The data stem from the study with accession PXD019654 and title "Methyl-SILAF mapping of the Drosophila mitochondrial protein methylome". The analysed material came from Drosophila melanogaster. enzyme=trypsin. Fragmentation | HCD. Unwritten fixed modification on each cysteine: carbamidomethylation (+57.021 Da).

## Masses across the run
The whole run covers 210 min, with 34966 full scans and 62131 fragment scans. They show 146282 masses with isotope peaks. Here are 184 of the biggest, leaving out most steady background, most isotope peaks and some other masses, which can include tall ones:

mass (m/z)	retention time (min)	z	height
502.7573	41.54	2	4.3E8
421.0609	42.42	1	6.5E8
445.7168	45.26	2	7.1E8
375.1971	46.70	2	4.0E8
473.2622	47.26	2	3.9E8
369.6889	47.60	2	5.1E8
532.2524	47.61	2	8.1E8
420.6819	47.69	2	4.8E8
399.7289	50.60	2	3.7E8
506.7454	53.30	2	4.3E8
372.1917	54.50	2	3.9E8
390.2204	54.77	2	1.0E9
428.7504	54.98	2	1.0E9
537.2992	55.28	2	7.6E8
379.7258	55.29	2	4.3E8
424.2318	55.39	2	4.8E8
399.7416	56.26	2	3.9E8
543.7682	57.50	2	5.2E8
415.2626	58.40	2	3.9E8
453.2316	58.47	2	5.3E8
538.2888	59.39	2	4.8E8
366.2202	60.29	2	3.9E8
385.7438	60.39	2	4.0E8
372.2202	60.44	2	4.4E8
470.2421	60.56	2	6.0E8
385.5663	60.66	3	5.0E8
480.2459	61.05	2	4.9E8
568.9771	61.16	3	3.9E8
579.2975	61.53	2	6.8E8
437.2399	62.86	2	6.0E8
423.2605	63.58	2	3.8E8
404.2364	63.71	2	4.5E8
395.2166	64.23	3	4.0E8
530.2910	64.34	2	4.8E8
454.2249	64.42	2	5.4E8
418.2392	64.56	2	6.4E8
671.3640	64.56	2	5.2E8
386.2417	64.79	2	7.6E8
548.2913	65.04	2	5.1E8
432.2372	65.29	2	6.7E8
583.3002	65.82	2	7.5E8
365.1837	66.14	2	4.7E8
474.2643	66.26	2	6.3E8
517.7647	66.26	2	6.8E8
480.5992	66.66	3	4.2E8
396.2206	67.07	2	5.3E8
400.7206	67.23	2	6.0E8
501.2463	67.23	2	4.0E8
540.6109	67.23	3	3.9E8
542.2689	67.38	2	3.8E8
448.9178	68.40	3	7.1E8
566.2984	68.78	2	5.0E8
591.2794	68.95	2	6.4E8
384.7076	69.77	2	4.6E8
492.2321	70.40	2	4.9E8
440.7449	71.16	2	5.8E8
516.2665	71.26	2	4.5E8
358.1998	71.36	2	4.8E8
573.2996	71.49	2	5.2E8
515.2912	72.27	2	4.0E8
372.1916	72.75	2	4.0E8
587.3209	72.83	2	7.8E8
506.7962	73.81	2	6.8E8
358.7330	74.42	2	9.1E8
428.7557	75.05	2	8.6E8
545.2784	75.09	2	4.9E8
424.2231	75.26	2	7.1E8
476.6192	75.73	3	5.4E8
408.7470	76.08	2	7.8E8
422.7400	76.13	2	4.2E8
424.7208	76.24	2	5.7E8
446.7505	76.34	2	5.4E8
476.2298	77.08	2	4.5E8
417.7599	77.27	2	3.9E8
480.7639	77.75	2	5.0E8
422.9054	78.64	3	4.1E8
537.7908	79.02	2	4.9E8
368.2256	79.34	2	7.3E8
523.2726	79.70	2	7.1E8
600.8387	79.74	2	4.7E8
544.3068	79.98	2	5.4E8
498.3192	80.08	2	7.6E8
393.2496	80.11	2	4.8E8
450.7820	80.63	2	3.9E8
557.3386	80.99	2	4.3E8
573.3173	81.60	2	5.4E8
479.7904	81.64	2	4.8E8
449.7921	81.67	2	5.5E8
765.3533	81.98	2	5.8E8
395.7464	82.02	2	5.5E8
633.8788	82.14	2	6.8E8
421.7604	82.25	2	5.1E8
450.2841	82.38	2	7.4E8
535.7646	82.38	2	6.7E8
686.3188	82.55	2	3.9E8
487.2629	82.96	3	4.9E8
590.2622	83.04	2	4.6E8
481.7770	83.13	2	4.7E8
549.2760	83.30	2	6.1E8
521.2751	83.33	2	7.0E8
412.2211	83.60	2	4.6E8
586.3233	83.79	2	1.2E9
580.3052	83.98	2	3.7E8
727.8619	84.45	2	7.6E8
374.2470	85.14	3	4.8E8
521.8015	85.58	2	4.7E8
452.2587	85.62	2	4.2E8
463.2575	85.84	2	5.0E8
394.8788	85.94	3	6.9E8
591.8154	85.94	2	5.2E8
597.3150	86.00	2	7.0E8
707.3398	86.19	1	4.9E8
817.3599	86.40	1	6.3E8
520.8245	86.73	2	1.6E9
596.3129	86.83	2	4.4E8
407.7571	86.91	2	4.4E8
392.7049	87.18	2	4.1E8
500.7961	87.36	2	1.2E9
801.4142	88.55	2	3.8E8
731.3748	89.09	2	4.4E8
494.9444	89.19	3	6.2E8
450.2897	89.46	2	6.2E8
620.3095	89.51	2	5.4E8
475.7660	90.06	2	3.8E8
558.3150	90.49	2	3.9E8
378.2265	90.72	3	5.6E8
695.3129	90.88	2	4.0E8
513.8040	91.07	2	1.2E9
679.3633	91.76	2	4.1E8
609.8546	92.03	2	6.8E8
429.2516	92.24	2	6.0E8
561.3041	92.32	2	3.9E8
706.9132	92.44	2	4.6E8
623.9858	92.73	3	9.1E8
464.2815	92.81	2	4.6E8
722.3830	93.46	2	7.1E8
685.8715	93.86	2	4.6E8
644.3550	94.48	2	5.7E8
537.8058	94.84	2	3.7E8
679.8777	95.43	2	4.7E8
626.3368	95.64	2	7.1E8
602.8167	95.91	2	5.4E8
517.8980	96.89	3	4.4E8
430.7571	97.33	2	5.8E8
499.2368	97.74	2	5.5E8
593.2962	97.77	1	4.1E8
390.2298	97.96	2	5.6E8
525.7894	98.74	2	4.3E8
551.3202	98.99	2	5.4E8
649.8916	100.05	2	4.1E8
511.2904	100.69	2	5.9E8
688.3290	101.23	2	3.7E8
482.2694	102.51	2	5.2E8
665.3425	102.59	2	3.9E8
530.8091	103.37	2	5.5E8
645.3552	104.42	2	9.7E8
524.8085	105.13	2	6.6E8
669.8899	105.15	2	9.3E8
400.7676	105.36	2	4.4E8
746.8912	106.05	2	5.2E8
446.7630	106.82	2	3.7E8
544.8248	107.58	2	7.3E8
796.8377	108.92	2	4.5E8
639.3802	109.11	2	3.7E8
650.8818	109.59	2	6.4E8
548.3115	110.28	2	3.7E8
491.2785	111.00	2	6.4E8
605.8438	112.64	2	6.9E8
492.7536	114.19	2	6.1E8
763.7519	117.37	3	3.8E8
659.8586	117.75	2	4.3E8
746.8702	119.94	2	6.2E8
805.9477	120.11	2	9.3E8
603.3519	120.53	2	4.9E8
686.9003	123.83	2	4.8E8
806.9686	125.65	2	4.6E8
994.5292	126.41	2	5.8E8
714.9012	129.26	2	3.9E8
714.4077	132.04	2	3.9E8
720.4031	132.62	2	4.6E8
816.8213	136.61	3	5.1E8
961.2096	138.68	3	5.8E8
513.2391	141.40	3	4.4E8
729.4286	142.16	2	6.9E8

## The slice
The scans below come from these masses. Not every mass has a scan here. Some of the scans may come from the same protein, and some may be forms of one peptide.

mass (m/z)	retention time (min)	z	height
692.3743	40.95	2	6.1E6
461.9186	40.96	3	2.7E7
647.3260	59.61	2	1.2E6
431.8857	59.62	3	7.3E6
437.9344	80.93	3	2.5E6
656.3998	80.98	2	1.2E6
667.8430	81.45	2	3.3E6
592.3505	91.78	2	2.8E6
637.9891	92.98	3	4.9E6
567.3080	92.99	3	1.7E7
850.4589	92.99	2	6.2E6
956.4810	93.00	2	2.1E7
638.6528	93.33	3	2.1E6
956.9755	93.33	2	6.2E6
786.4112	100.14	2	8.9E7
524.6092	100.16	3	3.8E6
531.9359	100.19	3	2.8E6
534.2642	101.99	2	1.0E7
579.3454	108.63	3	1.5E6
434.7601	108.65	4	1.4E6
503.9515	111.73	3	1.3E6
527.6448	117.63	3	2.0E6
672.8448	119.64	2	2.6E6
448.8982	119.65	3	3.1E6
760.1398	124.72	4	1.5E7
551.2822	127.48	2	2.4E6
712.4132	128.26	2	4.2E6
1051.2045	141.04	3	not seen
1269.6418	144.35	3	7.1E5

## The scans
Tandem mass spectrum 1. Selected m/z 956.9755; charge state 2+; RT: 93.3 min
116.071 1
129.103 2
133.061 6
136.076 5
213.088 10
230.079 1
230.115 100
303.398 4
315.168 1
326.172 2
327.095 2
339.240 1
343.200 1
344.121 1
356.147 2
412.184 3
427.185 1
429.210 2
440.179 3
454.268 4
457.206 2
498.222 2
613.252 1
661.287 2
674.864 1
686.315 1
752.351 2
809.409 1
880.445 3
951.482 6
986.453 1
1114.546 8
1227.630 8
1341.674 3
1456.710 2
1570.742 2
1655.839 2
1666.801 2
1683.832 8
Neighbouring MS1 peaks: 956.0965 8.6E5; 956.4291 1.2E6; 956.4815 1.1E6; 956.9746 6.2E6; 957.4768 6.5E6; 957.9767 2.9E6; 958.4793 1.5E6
Peak identities: 133.061 [y1], 136.076 [imm(Y)], 213.088 [y2-NH3], 230.079 [int(NN[Deamidated])], 230.115 [y2], 326.172 [y3-NH3], 339.240 [b3], 343.200 [y3], 344.121 [int(NN[Deamidated]GG)], 356.147 [int(PEE)], 427.185 [int(PEEA)], 454.268 [b4], 498.222 [int(PEEAA)], 661.287 [int(PEEAAY)], 686.315 [y7], 809.409 [b7], 880.445 [b8], 951.482 [b9], 1114.546 [b10], 1227.630 [b11], 1341.674 [b12], 1456.710 [b13], 1570.742 [b15], 1655.839 [a16], 1666.801 [b16-NH3], 1683.832 [b16]
Peptide: KPIDPEEAAYINN[Deamidated]GGIPN
Estimated confidence: confident

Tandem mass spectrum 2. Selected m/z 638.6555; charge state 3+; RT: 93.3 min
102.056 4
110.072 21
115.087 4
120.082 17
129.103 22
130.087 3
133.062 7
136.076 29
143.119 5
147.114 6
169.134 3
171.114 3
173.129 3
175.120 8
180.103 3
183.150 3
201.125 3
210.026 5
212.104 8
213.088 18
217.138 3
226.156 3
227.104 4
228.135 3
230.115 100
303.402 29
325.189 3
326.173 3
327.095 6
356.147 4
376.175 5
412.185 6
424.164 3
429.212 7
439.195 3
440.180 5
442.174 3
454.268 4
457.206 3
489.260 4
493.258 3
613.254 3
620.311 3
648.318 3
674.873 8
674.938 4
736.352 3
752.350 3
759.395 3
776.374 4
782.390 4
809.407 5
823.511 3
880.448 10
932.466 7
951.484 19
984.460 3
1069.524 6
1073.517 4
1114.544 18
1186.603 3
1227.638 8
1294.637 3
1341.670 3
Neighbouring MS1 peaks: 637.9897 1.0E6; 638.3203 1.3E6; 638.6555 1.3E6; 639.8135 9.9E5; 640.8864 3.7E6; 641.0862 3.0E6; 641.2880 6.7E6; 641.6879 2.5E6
Peak identities: 102.056 [imm(E)], 133.062 [y1], 136.076 [imm(Y)], 143.119 [int(GI-CO)], 171.114 [int(GI)], 212.104 [y2-H2O], 213.088 [y2-NH3], 226.156 [b2], 227.104 [int(PE)], 228.135 [int(IN)], 230.115 [y2], 325.189 [y3-H2O], 326.173 [y3-NH3], 356.147 [int(PEE)], 454.268 [b4], 809.407 [b7], 880.448 [b8], 951.484 [b9], 1114.544 [b10], 1227.638 [b11], 1341.670 [b12]
Peptide: KPIDPEEAAYINN[Deamidated]GGIPN at M+1
Estimated confidence: possible
Next best: KPIDPEEAAYINNGGIPN at M+2, unlikely

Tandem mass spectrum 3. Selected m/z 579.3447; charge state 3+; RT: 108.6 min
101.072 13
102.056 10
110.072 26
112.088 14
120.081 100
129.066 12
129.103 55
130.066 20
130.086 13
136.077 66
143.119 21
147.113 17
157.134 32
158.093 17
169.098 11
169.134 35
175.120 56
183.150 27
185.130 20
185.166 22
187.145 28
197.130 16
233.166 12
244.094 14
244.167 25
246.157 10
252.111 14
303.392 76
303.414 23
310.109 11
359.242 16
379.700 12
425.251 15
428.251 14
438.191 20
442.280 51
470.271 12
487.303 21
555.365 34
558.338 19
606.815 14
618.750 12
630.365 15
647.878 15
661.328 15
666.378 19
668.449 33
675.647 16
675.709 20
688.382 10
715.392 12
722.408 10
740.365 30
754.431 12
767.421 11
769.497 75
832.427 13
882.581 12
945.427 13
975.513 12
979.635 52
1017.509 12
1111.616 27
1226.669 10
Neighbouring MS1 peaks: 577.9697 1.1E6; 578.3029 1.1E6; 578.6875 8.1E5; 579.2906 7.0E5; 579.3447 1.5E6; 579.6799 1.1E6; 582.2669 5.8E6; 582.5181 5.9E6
Peak identities: 112.088 [imm(R-NH3)], 158.093 [y1-NH3], 175.120 [y1], 425.251 [y4-NH3], 442.280 [y4], 555.365 [y5], 647.878 [b11++], 668.449 [y6], 740.365 [b6-NH3], 769.497 [y7], 882.581 [y8], 979.635 [y9]
Peptide: RRGNLCPITILPLGR
Estimated confidence: confident

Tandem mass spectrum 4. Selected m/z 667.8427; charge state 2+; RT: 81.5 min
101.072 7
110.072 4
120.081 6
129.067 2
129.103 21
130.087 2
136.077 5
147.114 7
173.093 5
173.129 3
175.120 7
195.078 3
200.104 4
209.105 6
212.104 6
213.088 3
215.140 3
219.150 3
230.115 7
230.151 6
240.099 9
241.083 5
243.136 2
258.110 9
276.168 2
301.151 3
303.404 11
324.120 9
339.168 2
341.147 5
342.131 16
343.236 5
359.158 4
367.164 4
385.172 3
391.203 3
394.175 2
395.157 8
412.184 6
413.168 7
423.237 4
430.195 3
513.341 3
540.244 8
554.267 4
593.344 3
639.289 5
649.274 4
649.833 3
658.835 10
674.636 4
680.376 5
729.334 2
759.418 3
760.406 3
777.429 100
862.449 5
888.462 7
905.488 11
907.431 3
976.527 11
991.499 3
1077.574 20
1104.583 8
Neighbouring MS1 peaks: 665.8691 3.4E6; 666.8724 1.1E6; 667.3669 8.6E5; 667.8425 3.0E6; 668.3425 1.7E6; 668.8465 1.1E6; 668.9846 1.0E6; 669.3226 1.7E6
Peak identities: 101.072 [a1], 120.081 [imm(F)], 173.093 [int(TA)], 175.120 [y1], 200.104 [int(AQ)], 230.115 [a2], 240.099 [b2-H2O], 241.083 [b2-NH3], 258.110 [b2], 276.168 [y2], 301.151 [int(TAQ)], 341.147 [b3-H2O], 342.131 [b3-NH3], 359.158 [b3], 412.184 [b4-H2O], 413.168 [b4-NH3], 423.237 [y3], 430.195 [b4], 540.244 [b5-H2O], 593.344 [y5], 658.835 [precursor-H2O++], 680.376 [y6], 759.418 [y7-H2O], 760.406 [y7-NH3], 777.429 [y7], 888.462 [y8-NH3], 905.488 [y8], 976.527 [y9], 1077.574 [y10]
Peptide: QETAQPSGLFTR
Estimated confidence: confident

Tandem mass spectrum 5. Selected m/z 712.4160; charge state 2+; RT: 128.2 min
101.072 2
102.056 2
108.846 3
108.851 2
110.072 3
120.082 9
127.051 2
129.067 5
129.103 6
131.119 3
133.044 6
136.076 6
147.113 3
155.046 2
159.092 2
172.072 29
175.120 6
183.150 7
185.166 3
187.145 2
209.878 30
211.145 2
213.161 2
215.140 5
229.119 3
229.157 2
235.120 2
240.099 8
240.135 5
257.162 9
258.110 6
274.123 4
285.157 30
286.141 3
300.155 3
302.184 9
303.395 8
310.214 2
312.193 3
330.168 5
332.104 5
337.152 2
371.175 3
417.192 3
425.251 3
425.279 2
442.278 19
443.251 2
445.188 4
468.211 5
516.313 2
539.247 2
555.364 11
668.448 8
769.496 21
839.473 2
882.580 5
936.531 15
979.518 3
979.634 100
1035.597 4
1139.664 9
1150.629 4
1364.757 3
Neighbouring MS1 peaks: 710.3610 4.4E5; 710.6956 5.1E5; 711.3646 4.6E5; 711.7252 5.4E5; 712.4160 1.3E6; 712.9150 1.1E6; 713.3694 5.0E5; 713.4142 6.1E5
Compared with scan 3, this peptide measures about 312.19 Da lighter. Recurring here: that scan's y1, y4, y5, y6, y7, y8 and y9.
Peak identities: 133.044 [imm(C(cam))], 155.046 [b2-NH3], 172.072 [b2], 175.120 [y1], 183.150 [int(PI-CO)], 187.145 [int(IT-CO)], 211.145 [int(PI)], 215.140 [int(IT)], 257.162 [a3], 274.123 [int(LC)], 285.157 [b3], 312.193 [int(PIT)], 371.175 [int(LCP)], 417.192 [a4], 425.251 [y4-NH3], 425.279 [int(PITI)], 442.278 [y4], 445.188 [b4], 555.364 [y5], 668.448 [y6], 769.496 [y7], 882.580 [y8], 979.634 [y9], 1139.664 [y10]
Peptide: GNLCPITILPLGR
Estimated confidence: probable

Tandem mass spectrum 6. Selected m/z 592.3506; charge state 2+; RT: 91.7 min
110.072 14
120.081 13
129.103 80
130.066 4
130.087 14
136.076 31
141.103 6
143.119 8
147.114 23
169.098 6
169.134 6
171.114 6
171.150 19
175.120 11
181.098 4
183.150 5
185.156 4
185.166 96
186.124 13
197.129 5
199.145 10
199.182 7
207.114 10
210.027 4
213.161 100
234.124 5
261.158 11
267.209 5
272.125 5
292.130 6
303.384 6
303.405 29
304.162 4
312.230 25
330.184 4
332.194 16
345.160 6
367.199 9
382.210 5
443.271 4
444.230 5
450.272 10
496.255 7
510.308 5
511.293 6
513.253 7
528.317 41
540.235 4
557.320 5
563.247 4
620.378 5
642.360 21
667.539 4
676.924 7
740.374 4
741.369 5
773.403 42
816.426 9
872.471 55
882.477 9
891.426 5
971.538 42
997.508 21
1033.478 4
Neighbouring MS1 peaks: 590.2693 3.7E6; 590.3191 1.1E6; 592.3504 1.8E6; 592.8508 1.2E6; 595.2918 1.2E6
Peak identities: 129.103 [y1-H2O], 130.087 [y1-NH3], 143.119 [int(VA-CO)], 147.114 [y1], 169.134 [int(PV-CO)], 171.114 [int(VA)], 171.150 [int(VV-CO)], 185.166 [a2], 197.129 [int(PV)], 199.145 [int(VV)], 213.161 [b2], 261.158 [y2], 312.230 [b3], 330.184 [int(VVM)], 332.194 [y3], 345.160 [int(VMN)], 382.210 [int(NPVA)], 443.271 [int(LVVM)], 444.230 [int(VVMN)], 511.293 [y5-NH3], 528.317 [y5], 642.360 [y6], 773.403 [y7], 872.471 [y8], 971.538 [y9]
Peptide: VLVVMNPVANK
Estimated confidence: confident

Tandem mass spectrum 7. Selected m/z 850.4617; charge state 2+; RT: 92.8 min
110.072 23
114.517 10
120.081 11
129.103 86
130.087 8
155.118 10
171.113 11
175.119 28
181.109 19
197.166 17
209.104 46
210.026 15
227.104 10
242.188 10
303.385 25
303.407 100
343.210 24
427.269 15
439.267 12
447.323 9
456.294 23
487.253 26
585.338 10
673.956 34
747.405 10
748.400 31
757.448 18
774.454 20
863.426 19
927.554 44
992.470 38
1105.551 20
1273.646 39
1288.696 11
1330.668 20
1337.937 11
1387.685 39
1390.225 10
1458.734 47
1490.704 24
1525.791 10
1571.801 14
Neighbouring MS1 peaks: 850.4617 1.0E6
Peak identities: 175.119 [y1], 242.188 [b2], 343.210 [y3], 427.269 [b5], 439.267 [y4-NH3], 456.294 [y4], 585.338 [y5], 748.400 [y6], 863.426 [y7], 992.470 [y8], 1105.551 [y9], 1273.646 [y11], 1330.668 [y12], 1387.685 [y13], 1458.734 [y14], 1525.791 [b15], 1571.801 [y15]
Peptide: KLAGGPAIEDYELPAR
Estimated confidence: confident

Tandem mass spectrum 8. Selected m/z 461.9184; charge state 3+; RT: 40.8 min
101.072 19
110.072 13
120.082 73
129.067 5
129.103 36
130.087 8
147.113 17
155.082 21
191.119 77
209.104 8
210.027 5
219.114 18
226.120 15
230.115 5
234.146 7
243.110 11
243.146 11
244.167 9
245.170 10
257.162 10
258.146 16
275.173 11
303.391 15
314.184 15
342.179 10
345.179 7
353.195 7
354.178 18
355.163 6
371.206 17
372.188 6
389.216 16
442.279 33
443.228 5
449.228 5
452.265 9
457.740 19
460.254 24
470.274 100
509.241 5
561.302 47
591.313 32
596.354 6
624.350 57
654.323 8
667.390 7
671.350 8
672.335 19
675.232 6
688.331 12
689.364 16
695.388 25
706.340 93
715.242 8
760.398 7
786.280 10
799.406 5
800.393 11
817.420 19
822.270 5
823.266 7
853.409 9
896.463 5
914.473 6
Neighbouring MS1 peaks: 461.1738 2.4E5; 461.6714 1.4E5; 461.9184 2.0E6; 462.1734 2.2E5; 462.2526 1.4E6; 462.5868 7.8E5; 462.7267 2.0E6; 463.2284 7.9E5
Peak identities: 101.072 [imm(Q)], 129.067 [int(GA)], 129.103 [y1-H2O], 130.087 [y1-NH3], 147.113 [y1], 155.082 [int(PG)], 226.120 [b3-NH3], 230.115 [int(QT)], 243.110 [int(NQ)], 243.146 [b3], 257.162 [y2-H2O], 258.146 [y2-NH3], 275.173 [y2], 314.184 [b4], 353.195 [b5-H2O], 354.178 [b5-NH3], 371.206 [b5], 372.188 [y3-NH3], 389.216 [y3], 442.279 [a6], 443.228 [y4-NH3], 449.228 [y9-NH3++], 452.265 [b6-H2O], 457.740 [y9++], 460.254 [y4], 470.274 [b6], 561.302 [y5], 596.354 [a8], 624.350 [b8], 667.390 [a9], 671.350 [y6-H2O], 672.335 [y6-NH3], 689.364 [y6], 695.388 [b9], 760.398 [y7], 799.406 [y8-H2O], 800.393 [y8-NH3], 817.420 [y8], 896.463 [y9-H2O], 914.473 [y9]
Peptide: KGGAGVPGAQTANQK
Estimated confidence: confident

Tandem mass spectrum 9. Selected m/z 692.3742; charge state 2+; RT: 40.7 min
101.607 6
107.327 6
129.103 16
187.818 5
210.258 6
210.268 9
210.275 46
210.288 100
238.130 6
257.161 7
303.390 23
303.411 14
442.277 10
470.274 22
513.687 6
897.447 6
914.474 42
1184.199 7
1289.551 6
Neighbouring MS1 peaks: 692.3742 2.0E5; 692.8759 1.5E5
Peak identities: 129.103 [y1-H2O], 257.161 [y2-H2O], 442.277 [a6], 470.274 [b6], 897.447 [y9-NH3], 914.474 [y9]
Peptide: KGGAGVPGAQTANQK
Estimated confidence: possible

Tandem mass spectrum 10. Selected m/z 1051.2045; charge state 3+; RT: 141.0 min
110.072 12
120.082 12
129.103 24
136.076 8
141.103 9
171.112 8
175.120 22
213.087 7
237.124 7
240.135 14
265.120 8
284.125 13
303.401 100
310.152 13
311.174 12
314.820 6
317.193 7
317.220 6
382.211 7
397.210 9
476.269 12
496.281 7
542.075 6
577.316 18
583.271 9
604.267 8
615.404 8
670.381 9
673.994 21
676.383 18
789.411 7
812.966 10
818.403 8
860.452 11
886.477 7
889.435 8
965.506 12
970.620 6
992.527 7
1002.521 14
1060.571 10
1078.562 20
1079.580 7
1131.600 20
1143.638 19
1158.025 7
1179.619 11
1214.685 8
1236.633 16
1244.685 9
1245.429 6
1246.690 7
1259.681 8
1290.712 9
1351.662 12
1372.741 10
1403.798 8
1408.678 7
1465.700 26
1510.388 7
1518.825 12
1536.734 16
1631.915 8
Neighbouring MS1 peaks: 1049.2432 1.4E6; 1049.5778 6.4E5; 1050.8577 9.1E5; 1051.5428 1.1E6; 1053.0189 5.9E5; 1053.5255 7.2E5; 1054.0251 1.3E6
Peak identities: 136.076 [imm(Y)], 175.120 [y1], 237.124 [a2], 265.120 [b2], 284.125 [int(PDA)], 397.210 [int(LPDA)], 476.269 [y4], 496.281 [int(PDAIV)], 577.316 [y5], 604.267 [b5-H2O], 676.383 [y6], 818.403 [y17++], 886.477 [y8-H2O], 889.435 [b8-H2O], 1002.521 [b9-H2O], 1078.562 [y10], 1179.619 [y11], 1236.633 [y12], 1351.662 [y13], 1408.678 [y14], 1465.700 [y15], 1536.734 [y16]
Peptide: TYVEELATLPDAIVVAGGDGTSSEVVTGLMR at M+1
Estimated confidence: probable

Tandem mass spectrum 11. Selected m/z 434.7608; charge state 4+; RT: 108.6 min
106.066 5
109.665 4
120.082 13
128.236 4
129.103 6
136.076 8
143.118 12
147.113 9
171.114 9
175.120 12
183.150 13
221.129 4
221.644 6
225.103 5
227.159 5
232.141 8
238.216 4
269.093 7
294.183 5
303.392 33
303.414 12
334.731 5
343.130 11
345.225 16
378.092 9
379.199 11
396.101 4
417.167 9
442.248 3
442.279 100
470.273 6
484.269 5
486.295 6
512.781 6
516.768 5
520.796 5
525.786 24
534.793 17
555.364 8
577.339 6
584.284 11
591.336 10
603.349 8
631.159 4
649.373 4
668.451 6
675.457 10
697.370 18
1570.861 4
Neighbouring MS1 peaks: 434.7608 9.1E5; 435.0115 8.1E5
The same neutral mass as scan 3, in a different charge state and at about the same time. Shared peaks include that scan's y1, y4, y5 and y6.
Peak identities: 143.118 [int(LG-CO)], 171.114 [int(LG)], 175.120 [y1], 221.644 [y4++], 232.141 [y2], 334.731 [y6++], 345.225 [y3], 379.199 [b6++], 442.279 [y4], 525.786 [b9-H2O++], 534.793 [b9++], 555.364 [y5], 591.336 [b10++], 668.451 [y6]
Peptide: RRGNLCPITILPLGR
Estimated confidence: confident

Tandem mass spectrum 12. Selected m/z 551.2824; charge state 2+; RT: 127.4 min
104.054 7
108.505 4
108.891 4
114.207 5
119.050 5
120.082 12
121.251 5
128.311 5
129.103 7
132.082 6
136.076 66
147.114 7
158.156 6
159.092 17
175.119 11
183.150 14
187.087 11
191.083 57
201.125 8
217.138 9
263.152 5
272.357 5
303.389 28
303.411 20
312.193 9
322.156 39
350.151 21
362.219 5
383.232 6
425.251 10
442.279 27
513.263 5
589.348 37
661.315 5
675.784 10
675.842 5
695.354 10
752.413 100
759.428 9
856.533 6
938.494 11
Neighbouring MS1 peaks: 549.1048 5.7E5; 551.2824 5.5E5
Peak identities: 120.082 [imm(F)], 136.076 [imm(Y)], 159.092 [imm(W)], 175.119 [y1], 322.156 [a2], 350.151 [b2], 425.251 [y4-NH3], 442.279 [y4], 589.348 [y5], 752.413 [y6], 938.494 [y7]
Peptide: YWYFGPLR
Estimated confidence: confident

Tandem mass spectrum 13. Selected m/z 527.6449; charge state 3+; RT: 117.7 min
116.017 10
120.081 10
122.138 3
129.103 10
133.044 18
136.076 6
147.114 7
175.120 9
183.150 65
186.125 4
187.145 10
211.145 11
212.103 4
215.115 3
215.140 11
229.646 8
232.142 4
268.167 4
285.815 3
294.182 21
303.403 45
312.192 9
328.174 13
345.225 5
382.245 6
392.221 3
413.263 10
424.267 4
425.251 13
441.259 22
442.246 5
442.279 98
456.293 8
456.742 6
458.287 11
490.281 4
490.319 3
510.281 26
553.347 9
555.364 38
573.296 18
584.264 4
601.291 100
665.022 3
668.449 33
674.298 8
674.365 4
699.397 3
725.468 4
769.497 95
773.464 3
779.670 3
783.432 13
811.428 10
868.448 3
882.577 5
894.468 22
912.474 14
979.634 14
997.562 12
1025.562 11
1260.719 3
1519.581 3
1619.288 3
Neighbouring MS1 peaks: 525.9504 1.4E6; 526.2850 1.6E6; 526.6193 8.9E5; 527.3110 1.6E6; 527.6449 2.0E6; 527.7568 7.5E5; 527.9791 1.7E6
Peak identities: 133.044 [imm(C(cam))], 175.120 [y1], 183.150 [int(PI-CO)], 187.145 [int(IT-CO)], 211.145 [int(PI)], 215.115 [y2-NH3], 215.140 [int(IT)], 232.142 [y2], 268.167 [int(PLG)], 294.182 [int(PIT-H2O)], 312.192 [int(PIT)], 328.174 [b3], 345.225 [y3], 413.263 [a4], 424.267 [y4-H2O], 425.251 [y4-NH3], 441.259 [b4], 442.279 [y4], 456.742 [b8++], 490.319 [y9++], 555.364 [y5], 573.296 [a5], 584.264 [b5-NH3], 601.291 [b5], 668.449 [y6], 769.497 [y7], 783.432 [a7], 811.428 [b7], 882.577 [y8], 894.468 [b8-H2O], 912.474 [b8], 979.634 [y9], 997.562 [a9], 1025.562 [b9]
Peptide: RGNLCPITILPLGR at M+1
Estimated confidence: confident

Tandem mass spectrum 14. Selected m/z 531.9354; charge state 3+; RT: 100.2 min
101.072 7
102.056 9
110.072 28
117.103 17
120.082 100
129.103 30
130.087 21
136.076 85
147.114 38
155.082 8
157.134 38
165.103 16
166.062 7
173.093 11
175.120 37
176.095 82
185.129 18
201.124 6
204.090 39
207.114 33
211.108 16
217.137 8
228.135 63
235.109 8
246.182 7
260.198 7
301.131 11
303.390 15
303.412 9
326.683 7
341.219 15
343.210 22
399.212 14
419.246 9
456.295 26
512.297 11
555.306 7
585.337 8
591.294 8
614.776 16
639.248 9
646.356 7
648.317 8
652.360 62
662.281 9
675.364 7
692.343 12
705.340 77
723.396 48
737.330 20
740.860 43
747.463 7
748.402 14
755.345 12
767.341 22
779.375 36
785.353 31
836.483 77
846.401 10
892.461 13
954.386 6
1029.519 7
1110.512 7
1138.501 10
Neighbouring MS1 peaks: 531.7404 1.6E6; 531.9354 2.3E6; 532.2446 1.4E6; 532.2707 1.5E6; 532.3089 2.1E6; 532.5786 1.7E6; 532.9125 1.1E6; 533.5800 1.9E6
Compared with scan 7, this peptide measures about 106.12 Da lighter. Recurring here: that scan's y1, y3, y4, y5 and y6.
Peak identities: 102.056 [imm(E)], 136.076 [imm(Y)], 157.134 [a2], 175.120 [y1], 185.129 [b2], 343.210 [y3], 456.295 [y4], 585.337 [y5], 648.317 [y11++], 705.340 [y13++], 740.860 [y14++], 748.402 [y6], 846.401 [b9], 1110.512 [y9-NH3], 1138.501 [b11]
Peptide: LAGGPAIEDYELPAR, carrying a sodium ion in place of a proton (+21.982 Da) at an undetermined site
Estimated confidence: probable

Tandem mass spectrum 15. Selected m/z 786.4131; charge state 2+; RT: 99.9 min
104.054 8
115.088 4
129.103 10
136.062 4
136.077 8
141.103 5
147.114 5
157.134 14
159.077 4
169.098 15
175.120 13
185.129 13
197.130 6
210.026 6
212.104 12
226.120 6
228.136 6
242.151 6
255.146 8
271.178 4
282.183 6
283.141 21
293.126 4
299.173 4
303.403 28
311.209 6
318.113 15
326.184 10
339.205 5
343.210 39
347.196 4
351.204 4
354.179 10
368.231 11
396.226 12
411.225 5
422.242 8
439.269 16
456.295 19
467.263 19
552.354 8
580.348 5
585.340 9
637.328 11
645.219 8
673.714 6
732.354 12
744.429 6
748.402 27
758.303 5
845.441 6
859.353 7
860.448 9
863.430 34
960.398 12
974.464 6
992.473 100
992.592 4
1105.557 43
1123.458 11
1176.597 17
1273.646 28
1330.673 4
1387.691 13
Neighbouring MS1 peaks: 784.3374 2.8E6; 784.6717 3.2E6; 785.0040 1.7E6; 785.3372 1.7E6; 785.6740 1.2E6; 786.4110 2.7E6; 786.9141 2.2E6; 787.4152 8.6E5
Relative to scan 14, this peptide measures about 21.97 Da lighter. The peaks in common include that scan's b2, y1, y3, y4, y5 and y6. Shifted by that mass, divided by the ion's charge: that scan's y11++ to 637.328.
Peak identities: 136.077 [imm(Y)], 141.103 [int(PA-CO)], 157.134 [a2], 169.098 [int(PA)], 175.120 [y1], 185.129 [b2], 212.104 [int(GGP)], 226.120 [int(GPA)], 242.151 [b3], 271.178 [a4], 282.183 [int(PAI)], 283.141 [int(AGGP)], 299.173 [b4], 326.184 [y3-NH3], 339.205 [int(GPAI)], 343.210 [y3], 368.231 [a5], 396.226 [b5], 411.225 [int(PAIE)], 439.269 [y4-NH3], 456.295 [y4], 467.263 [b6], 552.354 [a7], 580.348 [b7], 585.340 [y5], 637.328 [y11++], 748.402 [y6], 863.430 [y7], 974.464 [y8-H2O], 992.473 [y8], 1105.557 [y9], 1176.597 [y10], 1273.646 [y11], 1330.673 [y12], 1387.691 [y13]
Peptide: LAGGPAIEDYELPAR
Estimated confidence: confident

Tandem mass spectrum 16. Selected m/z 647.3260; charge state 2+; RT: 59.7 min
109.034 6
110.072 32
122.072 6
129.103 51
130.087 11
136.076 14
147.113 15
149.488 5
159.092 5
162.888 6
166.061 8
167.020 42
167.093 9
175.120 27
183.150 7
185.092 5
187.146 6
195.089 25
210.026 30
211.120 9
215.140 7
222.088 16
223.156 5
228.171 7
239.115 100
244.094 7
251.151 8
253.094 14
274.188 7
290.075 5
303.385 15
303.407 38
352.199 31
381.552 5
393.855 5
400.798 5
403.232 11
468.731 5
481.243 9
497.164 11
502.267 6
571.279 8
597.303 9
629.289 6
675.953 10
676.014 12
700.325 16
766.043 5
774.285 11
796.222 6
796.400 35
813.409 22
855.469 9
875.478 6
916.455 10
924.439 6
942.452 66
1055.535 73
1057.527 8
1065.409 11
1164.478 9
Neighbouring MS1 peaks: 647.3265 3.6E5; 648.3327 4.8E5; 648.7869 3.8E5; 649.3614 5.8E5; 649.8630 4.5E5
Peak identities: 110.072 [imm(H)], 175.120 [y1], 211.120 [a2], 223.156 [int(HI-CO)], 239.115 [b2], 251.151 [int(HI)], 352.199 [b3], 481.243 [b4], 571.279 [y4], 700.325 [y5], 813.409 [y6], 924.439 [y7-H2O], 942.452 [y7], 1055.535 [y8]
Peptide: THIEIEQHMR
Estimated confidence: confident

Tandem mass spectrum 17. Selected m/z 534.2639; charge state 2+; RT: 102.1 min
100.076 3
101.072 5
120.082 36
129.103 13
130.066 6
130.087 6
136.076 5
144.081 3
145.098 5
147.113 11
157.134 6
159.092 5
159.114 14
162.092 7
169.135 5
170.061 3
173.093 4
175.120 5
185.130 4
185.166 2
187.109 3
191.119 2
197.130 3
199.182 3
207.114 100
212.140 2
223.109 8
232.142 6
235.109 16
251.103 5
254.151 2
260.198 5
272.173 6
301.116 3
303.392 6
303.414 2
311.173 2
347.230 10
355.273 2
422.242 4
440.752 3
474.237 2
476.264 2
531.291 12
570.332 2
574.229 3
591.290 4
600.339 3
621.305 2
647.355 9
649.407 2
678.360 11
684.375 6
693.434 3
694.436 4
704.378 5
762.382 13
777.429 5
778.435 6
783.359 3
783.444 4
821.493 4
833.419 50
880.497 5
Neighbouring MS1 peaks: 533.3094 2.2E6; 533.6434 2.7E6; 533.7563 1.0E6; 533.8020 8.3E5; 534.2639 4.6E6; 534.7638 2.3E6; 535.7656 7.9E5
Peak identities: 120.082 [imm(F)], 129.103 [y1-H2O], 130.087 [y1-NH3], 147.113 [y1], 159.092 [imm(W)], 207.114 [a2], 235.109 [b2], 260.198 [y2], 301.116 [int(ADN)], 347.230 [y3], 647.355 [y5], 762.382 [y6], 833.419 [y7]
Peptide: SFADNWSLK
Estimated confidence: confident

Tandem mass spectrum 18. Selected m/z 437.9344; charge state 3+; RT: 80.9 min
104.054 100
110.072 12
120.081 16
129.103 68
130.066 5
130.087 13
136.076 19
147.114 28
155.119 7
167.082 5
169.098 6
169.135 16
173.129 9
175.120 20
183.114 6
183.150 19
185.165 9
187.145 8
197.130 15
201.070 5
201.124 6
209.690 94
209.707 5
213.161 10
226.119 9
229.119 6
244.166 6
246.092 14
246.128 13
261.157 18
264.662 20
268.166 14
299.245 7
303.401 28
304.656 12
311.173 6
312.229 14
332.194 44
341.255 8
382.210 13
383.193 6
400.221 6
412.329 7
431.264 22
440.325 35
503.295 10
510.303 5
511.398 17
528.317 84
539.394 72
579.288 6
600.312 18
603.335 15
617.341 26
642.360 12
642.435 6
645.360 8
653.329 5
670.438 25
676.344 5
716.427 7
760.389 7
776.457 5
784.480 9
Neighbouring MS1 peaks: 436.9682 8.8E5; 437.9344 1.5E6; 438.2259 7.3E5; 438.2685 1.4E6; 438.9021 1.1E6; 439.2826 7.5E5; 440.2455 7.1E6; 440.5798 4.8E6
Against scan 6, this peptide measures about 128.09 Da heavier. Recurring here: scan 6's y1, y2, y3, y5 and y6. Moved by the same mass: that scan's b2 to 341.255 (b3 here), b3 to 440.325 (b4 here).
Peak identities: 104.054 [imm(M)], 129.103 [y1-H2O], 130.087 [y1-NH3], 147.114 [y1], 169.135 [int(PV-CO)], 185.165 [int(VL-CO)], 197.130 [int(PV)], 213.161 [int(VL)], 246.092 [int(MN)], 261.157 [y2], 264.662 [y5++], 268.166 [int(PVA)], 311.173 [int(NPV)], 312.229 [int(VLV)], 332.194 [y3], 341.255 [b3], 382.210 [int(NPVA)], 412.329 [a4], 431.264 [y4], 440.325 [b4], 511.398 [a5], 528.317 [y5], 539.394 [b5], 642.360 [y6], 670.438 [b6], 784.480 [b7]
Peptide: KVLVVMNPVANK
Estimated confidence: confident

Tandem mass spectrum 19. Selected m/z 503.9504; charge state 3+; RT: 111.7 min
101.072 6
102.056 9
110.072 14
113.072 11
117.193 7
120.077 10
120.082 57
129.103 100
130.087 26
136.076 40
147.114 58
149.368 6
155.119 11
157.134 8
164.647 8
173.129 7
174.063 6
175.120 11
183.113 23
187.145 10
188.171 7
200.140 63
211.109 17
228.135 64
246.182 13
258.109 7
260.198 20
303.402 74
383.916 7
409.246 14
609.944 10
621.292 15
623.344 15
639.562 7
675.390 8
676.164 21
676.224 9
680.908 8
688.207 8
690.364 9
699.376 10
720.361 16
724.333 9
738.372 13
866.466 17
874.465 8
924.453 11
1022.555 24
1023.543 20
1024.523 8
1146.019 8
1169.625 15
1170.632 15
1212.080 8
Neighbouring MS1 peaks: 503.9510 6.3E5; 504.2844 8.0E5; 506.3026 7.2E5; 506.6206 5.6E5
Peak identities: 120.082 [imm(F)], 129.103 [y1-H2O], 130.087 [y1-NH3], 136.076 [imm(Y)], 147.114 [y1], 200.140 [a2], 211.109 [b2-NH3], 228.135 [b2], 246.182 [y2], 409.246 [y3], 623.344 [y5], 690.364 [y12-NH3++], 720.361 [y6-H2O], 738.372 [y6], 866.466 [y7], 1022.555 [y9], 1169.625 [y10], 1170.632 [y10 iso1]
Peptide: INIFGVKDVDYVK
Estimated confidence: confident

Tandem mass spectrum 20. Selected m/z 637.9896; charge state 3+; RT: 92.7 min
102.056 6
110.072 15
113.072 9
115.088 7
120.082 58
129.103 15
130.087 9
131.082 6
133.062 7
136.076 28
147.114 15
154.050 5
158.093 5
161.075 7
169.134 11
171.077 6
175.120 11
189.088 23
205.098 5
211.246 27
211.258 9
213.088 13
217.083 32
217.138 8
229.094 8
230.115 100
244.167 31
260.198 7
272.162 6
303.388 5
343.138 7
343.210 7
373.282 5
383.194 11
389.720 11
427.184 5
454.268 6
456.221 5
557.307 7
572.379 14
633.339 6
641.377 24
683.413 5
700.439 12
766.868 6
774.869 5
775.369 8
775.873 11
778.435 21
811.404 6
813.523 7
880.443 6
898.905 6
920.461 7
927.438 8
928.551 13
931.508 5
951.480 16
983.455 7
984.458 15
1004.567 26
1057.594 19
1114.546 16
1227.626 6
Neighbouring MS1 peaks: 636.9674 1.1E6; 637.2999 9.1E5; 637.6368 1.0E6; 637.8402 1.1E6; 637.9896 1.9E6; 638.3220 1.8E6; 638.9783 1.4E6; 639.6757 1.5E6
Compared with scan 1, the neutral mass is about 0.99 Da lighter. The peaks in common include that scan's b4, b8, b9, b10, b11, y1 and y2.
Peak identities: 102.056 [imm(E)], 133.062 [y1], 136.076 [imm(Y)], 213.088 [y2-NH3], 229.094 [int(NGG)], 230.115 [y2], 343.138 [int(NNGG)], 383.194 [y4-NH3], 427.184 [int(PEEA)], 454.268 [b4], 880.443 [b8], 951.480 [b9], 1114.546 [b10], 1227.626 [b11]
Peptide: KPIDPEEAAYINNGGIPN
Estimated confidence: probable

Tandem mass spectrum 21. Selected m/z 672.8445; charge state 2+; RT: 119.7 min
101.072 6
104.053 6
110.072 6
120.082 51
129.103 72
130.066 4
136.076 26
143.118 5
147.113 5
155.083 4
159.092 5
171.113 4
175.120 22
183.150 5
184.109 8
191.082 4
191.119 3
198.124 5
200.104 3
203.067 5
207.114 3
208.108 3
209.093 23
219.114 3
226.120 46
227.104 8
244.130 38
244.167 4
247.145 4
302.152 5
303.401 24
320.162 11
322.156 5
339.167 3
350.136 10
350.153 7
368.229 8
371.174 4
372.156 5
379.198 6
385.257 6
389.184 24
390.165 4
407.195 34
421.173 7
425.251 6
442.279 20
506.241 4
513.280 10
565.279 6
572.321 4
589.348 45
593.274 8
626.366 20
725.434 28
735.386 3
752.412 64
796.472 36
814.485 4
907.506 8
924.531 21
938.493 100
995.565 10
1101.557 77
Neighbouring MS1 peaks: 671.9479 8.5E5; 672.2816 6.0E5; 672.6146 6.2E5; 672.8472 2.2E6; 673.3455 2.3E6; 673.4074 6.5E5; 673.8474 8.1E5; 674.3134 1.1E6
Against scan 12, the neutral mass is about 243.12 Da heavier. Recurring here: that scan's y1, y4, y5, y6 and y7. Shifted by that mass: that scan's b2 to 593.274 (b4 here).
Peak identities: 120.082 [imm(F)], 136.076 [imm(Y)], 155.083 [int(GP)], 159.092 [imm(W)], 175.120 [y1], 226.120 [b2-H2O], 227.104 [b2-NH3], 244.130 [b2], 302.152 [int(FGP)], 322.156 [int(YW-CO)], 350.153 [int(YW)], 368.229 [y3-NH3], 379.198 [a3], 385.257 [y3], 389.184 [b3-H2O], 390.165 [b3-NH3], 407.195 [b3], 425.251 [y4-NH3], 442.279 [y4], 565.279 [a4], 572.321 [y5-NH3], 589.348 [y5], 593.274 [b4], 735.386 [y6-NH3], 752.412 [y6], 938.493 [y7], 1101.557 [y8]
Peptide: DKYWYFGPLR
Estimated confidence: confident

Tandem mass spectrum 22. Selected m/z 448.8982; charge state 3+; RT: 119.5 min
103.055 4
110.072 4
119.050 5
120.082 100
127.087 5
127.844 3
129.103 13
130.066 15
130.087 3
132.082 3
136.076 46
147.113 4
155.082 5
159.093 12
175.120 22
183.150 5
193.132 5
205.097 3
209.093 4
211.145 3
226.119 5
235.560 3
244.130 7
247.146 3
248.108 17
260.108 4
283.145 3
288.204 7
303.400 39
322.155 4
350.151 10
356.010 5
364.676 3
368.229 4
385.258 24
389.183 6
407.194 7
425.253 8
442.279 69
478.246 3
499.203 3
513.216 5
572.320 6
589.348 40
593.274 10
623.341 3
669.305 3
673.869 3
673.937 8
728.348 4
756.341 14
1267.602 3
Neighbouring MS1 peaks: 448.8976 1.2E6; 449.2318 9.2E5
Same neutral mass as scan 21, in a different charge state and at about the same time. The peaks in common include scan 21's b2, b3, b4, y1, y3, y4 and y5.
Peak identities: 120.082 [imm(F)], 127.087 [int(GP-CO)], 136.076 [imm(Y)], 155.082 [int(GP)], 159.093 [imm(W)], 175.120 [y1], 183.150 [int(PL-CO)], 193.132 [y3++], 205.097 [int(FG)], 211.145 [int(PL)], 226.119 [b2-H2O], 244.130 [b2], 288.204 [y2], 322.155 [int(YW-CO)], 350.151 [int(YW)], 368.229 [y3-NH3], 385.258 [y3], 389.183 [b3-H2O], 407.194 [b3], 425.253 [y4-NH3], 442.279 [y4], 478.246 [int(KYW)], 513.216 [int(YWY)], 572.320 [y5-NH3], 589.348 [y5], 593.274 [b4], 728.348 [a5], 756.341 [b5]
Peptide: DKYWYFGPLR
Estimated confidence: confident

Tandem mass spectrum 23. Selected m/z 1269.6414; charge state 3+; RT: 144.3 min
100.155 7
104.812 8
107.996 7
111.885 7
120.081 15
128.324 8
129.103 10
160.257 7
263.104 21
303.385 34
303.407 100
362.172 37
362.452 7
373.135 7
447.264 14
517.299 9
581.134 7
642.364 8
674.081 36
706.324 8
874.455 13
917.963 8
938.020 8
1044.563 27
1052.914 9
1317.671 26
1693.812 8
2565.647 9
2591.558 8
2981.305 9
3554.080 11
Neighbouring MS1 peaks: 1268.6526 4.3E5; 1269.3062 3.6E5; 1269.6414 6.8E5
Peak identities: 120.081 [imm(F)], 129.103 [y1-H2O], 263.104 [b2], 362.172 [b3], 373.135 [int(NEE)], 517.299 [y5], 874.455 [y8], 1044.563 [y10], 1317.671 [y12]
Peptide: FDVINEEDGSNSQLKPIFGLN[Deamidated]GLSWGLLEDIDAAK at M+1
Estimated confidence: unlikely
Next best: FDVIN[Deamidated]EEDGSNSQLKPIFGLNGLSWGLLEDIDAAK at M+1, unlikely; FDVINEEDGSN[Deamidated]SQLKPIFGLNGLSWGLLEDIDAAK at M+1, unlikely; FDVINEEDGSNSQLKPIFGLNGLSWGLLEDIDAAK at M+2, unlikely

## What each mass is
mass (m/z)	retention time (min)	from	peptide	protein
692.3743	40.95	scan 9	KGGAGVPGAQTANQK (uncertain)	GM12693p (B7YZH7), if the peptide is right
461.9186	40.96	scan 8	KGGAGVPGAQTANQK	GM12693p (B7YZH7)
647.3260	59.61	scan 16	THIEIEQHMR	Mulk
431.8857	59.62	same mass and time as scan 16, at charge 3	THIEIEQHMR	Mulk
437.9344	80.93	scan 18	KVLVVMNPVANK	Mulk
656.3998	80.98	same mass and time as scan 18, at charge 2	KVLVVMNPVANK	Mulk
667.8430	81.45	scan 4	QETAQPSGLFTR	Mulk
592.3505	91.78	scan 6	VLVVMNPVANK	Mulk
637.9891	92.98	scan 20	KPIDPEEAAYINNGGIPN	GM12693p (B7YZH7)
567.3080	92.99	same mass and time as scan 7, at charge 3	KLAGGPAIEDYELPAR	GM12693p (B7YZH7)
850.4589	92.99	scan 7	KLAGGPAIEDYELPAR	GM12693p (B7YZH7)
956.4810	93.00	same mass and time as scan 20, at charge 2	KPIDPEEAAYINNGGIPN	GM12693p (B7YZH7)
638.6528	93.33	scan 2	KPIDPEEAAYINN[Deamidated]GGIPN at M+1 (uncertain)	GM12693p (B7YZH7)
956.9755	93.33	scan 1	KPIDPEEAAYINN[Deamidated]GGIPN	GM12693p (B7YZH7)
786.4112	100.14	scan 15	LAGGPAIEDYELPAR	GM12693p (B7YZH7)
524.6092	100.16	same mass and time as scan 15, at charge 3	LAGGPAIEDYELPAR	GM12693p (B7YZH7)
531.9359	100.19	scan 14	LAGGPAIEDYELPAR and a sodium ion in place of a proton (+21.982 Da), position not fixed by the fragments	GM12693p (B7YZH7)
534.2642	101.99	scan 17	SFADNWSLK	Mulk
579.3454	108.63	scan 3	RRGNLCPITILPLGR	Mulk
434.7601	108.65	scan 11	RRGNLCPITILPLGR	Mulk
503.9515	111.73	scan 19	INIFGVKDVDYVK	Mulk
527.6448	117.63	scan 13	RGNLCPITILPLGR at M+1	Mulk
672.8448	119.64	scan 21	DKYWYFGPLR	Mulk
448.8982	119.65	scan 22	DKYWYFGPLR	Mulk
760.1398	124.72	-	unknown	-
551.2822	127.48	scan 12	YWYFGPLR	Mulk
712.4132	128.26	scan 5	GNLCPITILPLGR	Mulk
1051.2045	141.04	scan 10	TYVEELATLPDAIVVAGGDGTSSEVVTGLMR at M+1	Mulk
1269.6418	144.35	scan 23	FDVINEEDGSNSQLKPIFGLN[Deamidated]GLSWGLLEDIDAAK at M+1 (only a guess)	Mulk, if the peptide is right

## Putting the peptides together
- Scans 1, 2, 7, 8, 14, 15 and 20: 4 peptides of GM12693p (Dmel\CG44242, B7YZH7). These scans cover residues 20-49 and 53-70 of its 70 residues. Scan 9 may belong here too.
- Scans 3, 4, 5, 6, 10, 11, 12, 13, 16, 17, 18, 19, 21 and 22: 12 peptides of Acylglycerol kinase, mitochondrial (Mulk, Q9VL10). These scans cover residues 30-39, 56-67, 102-147, 156-168, 225-234, 243-251 and 273-284 of its 408 residues. Scan 23 may belong here too.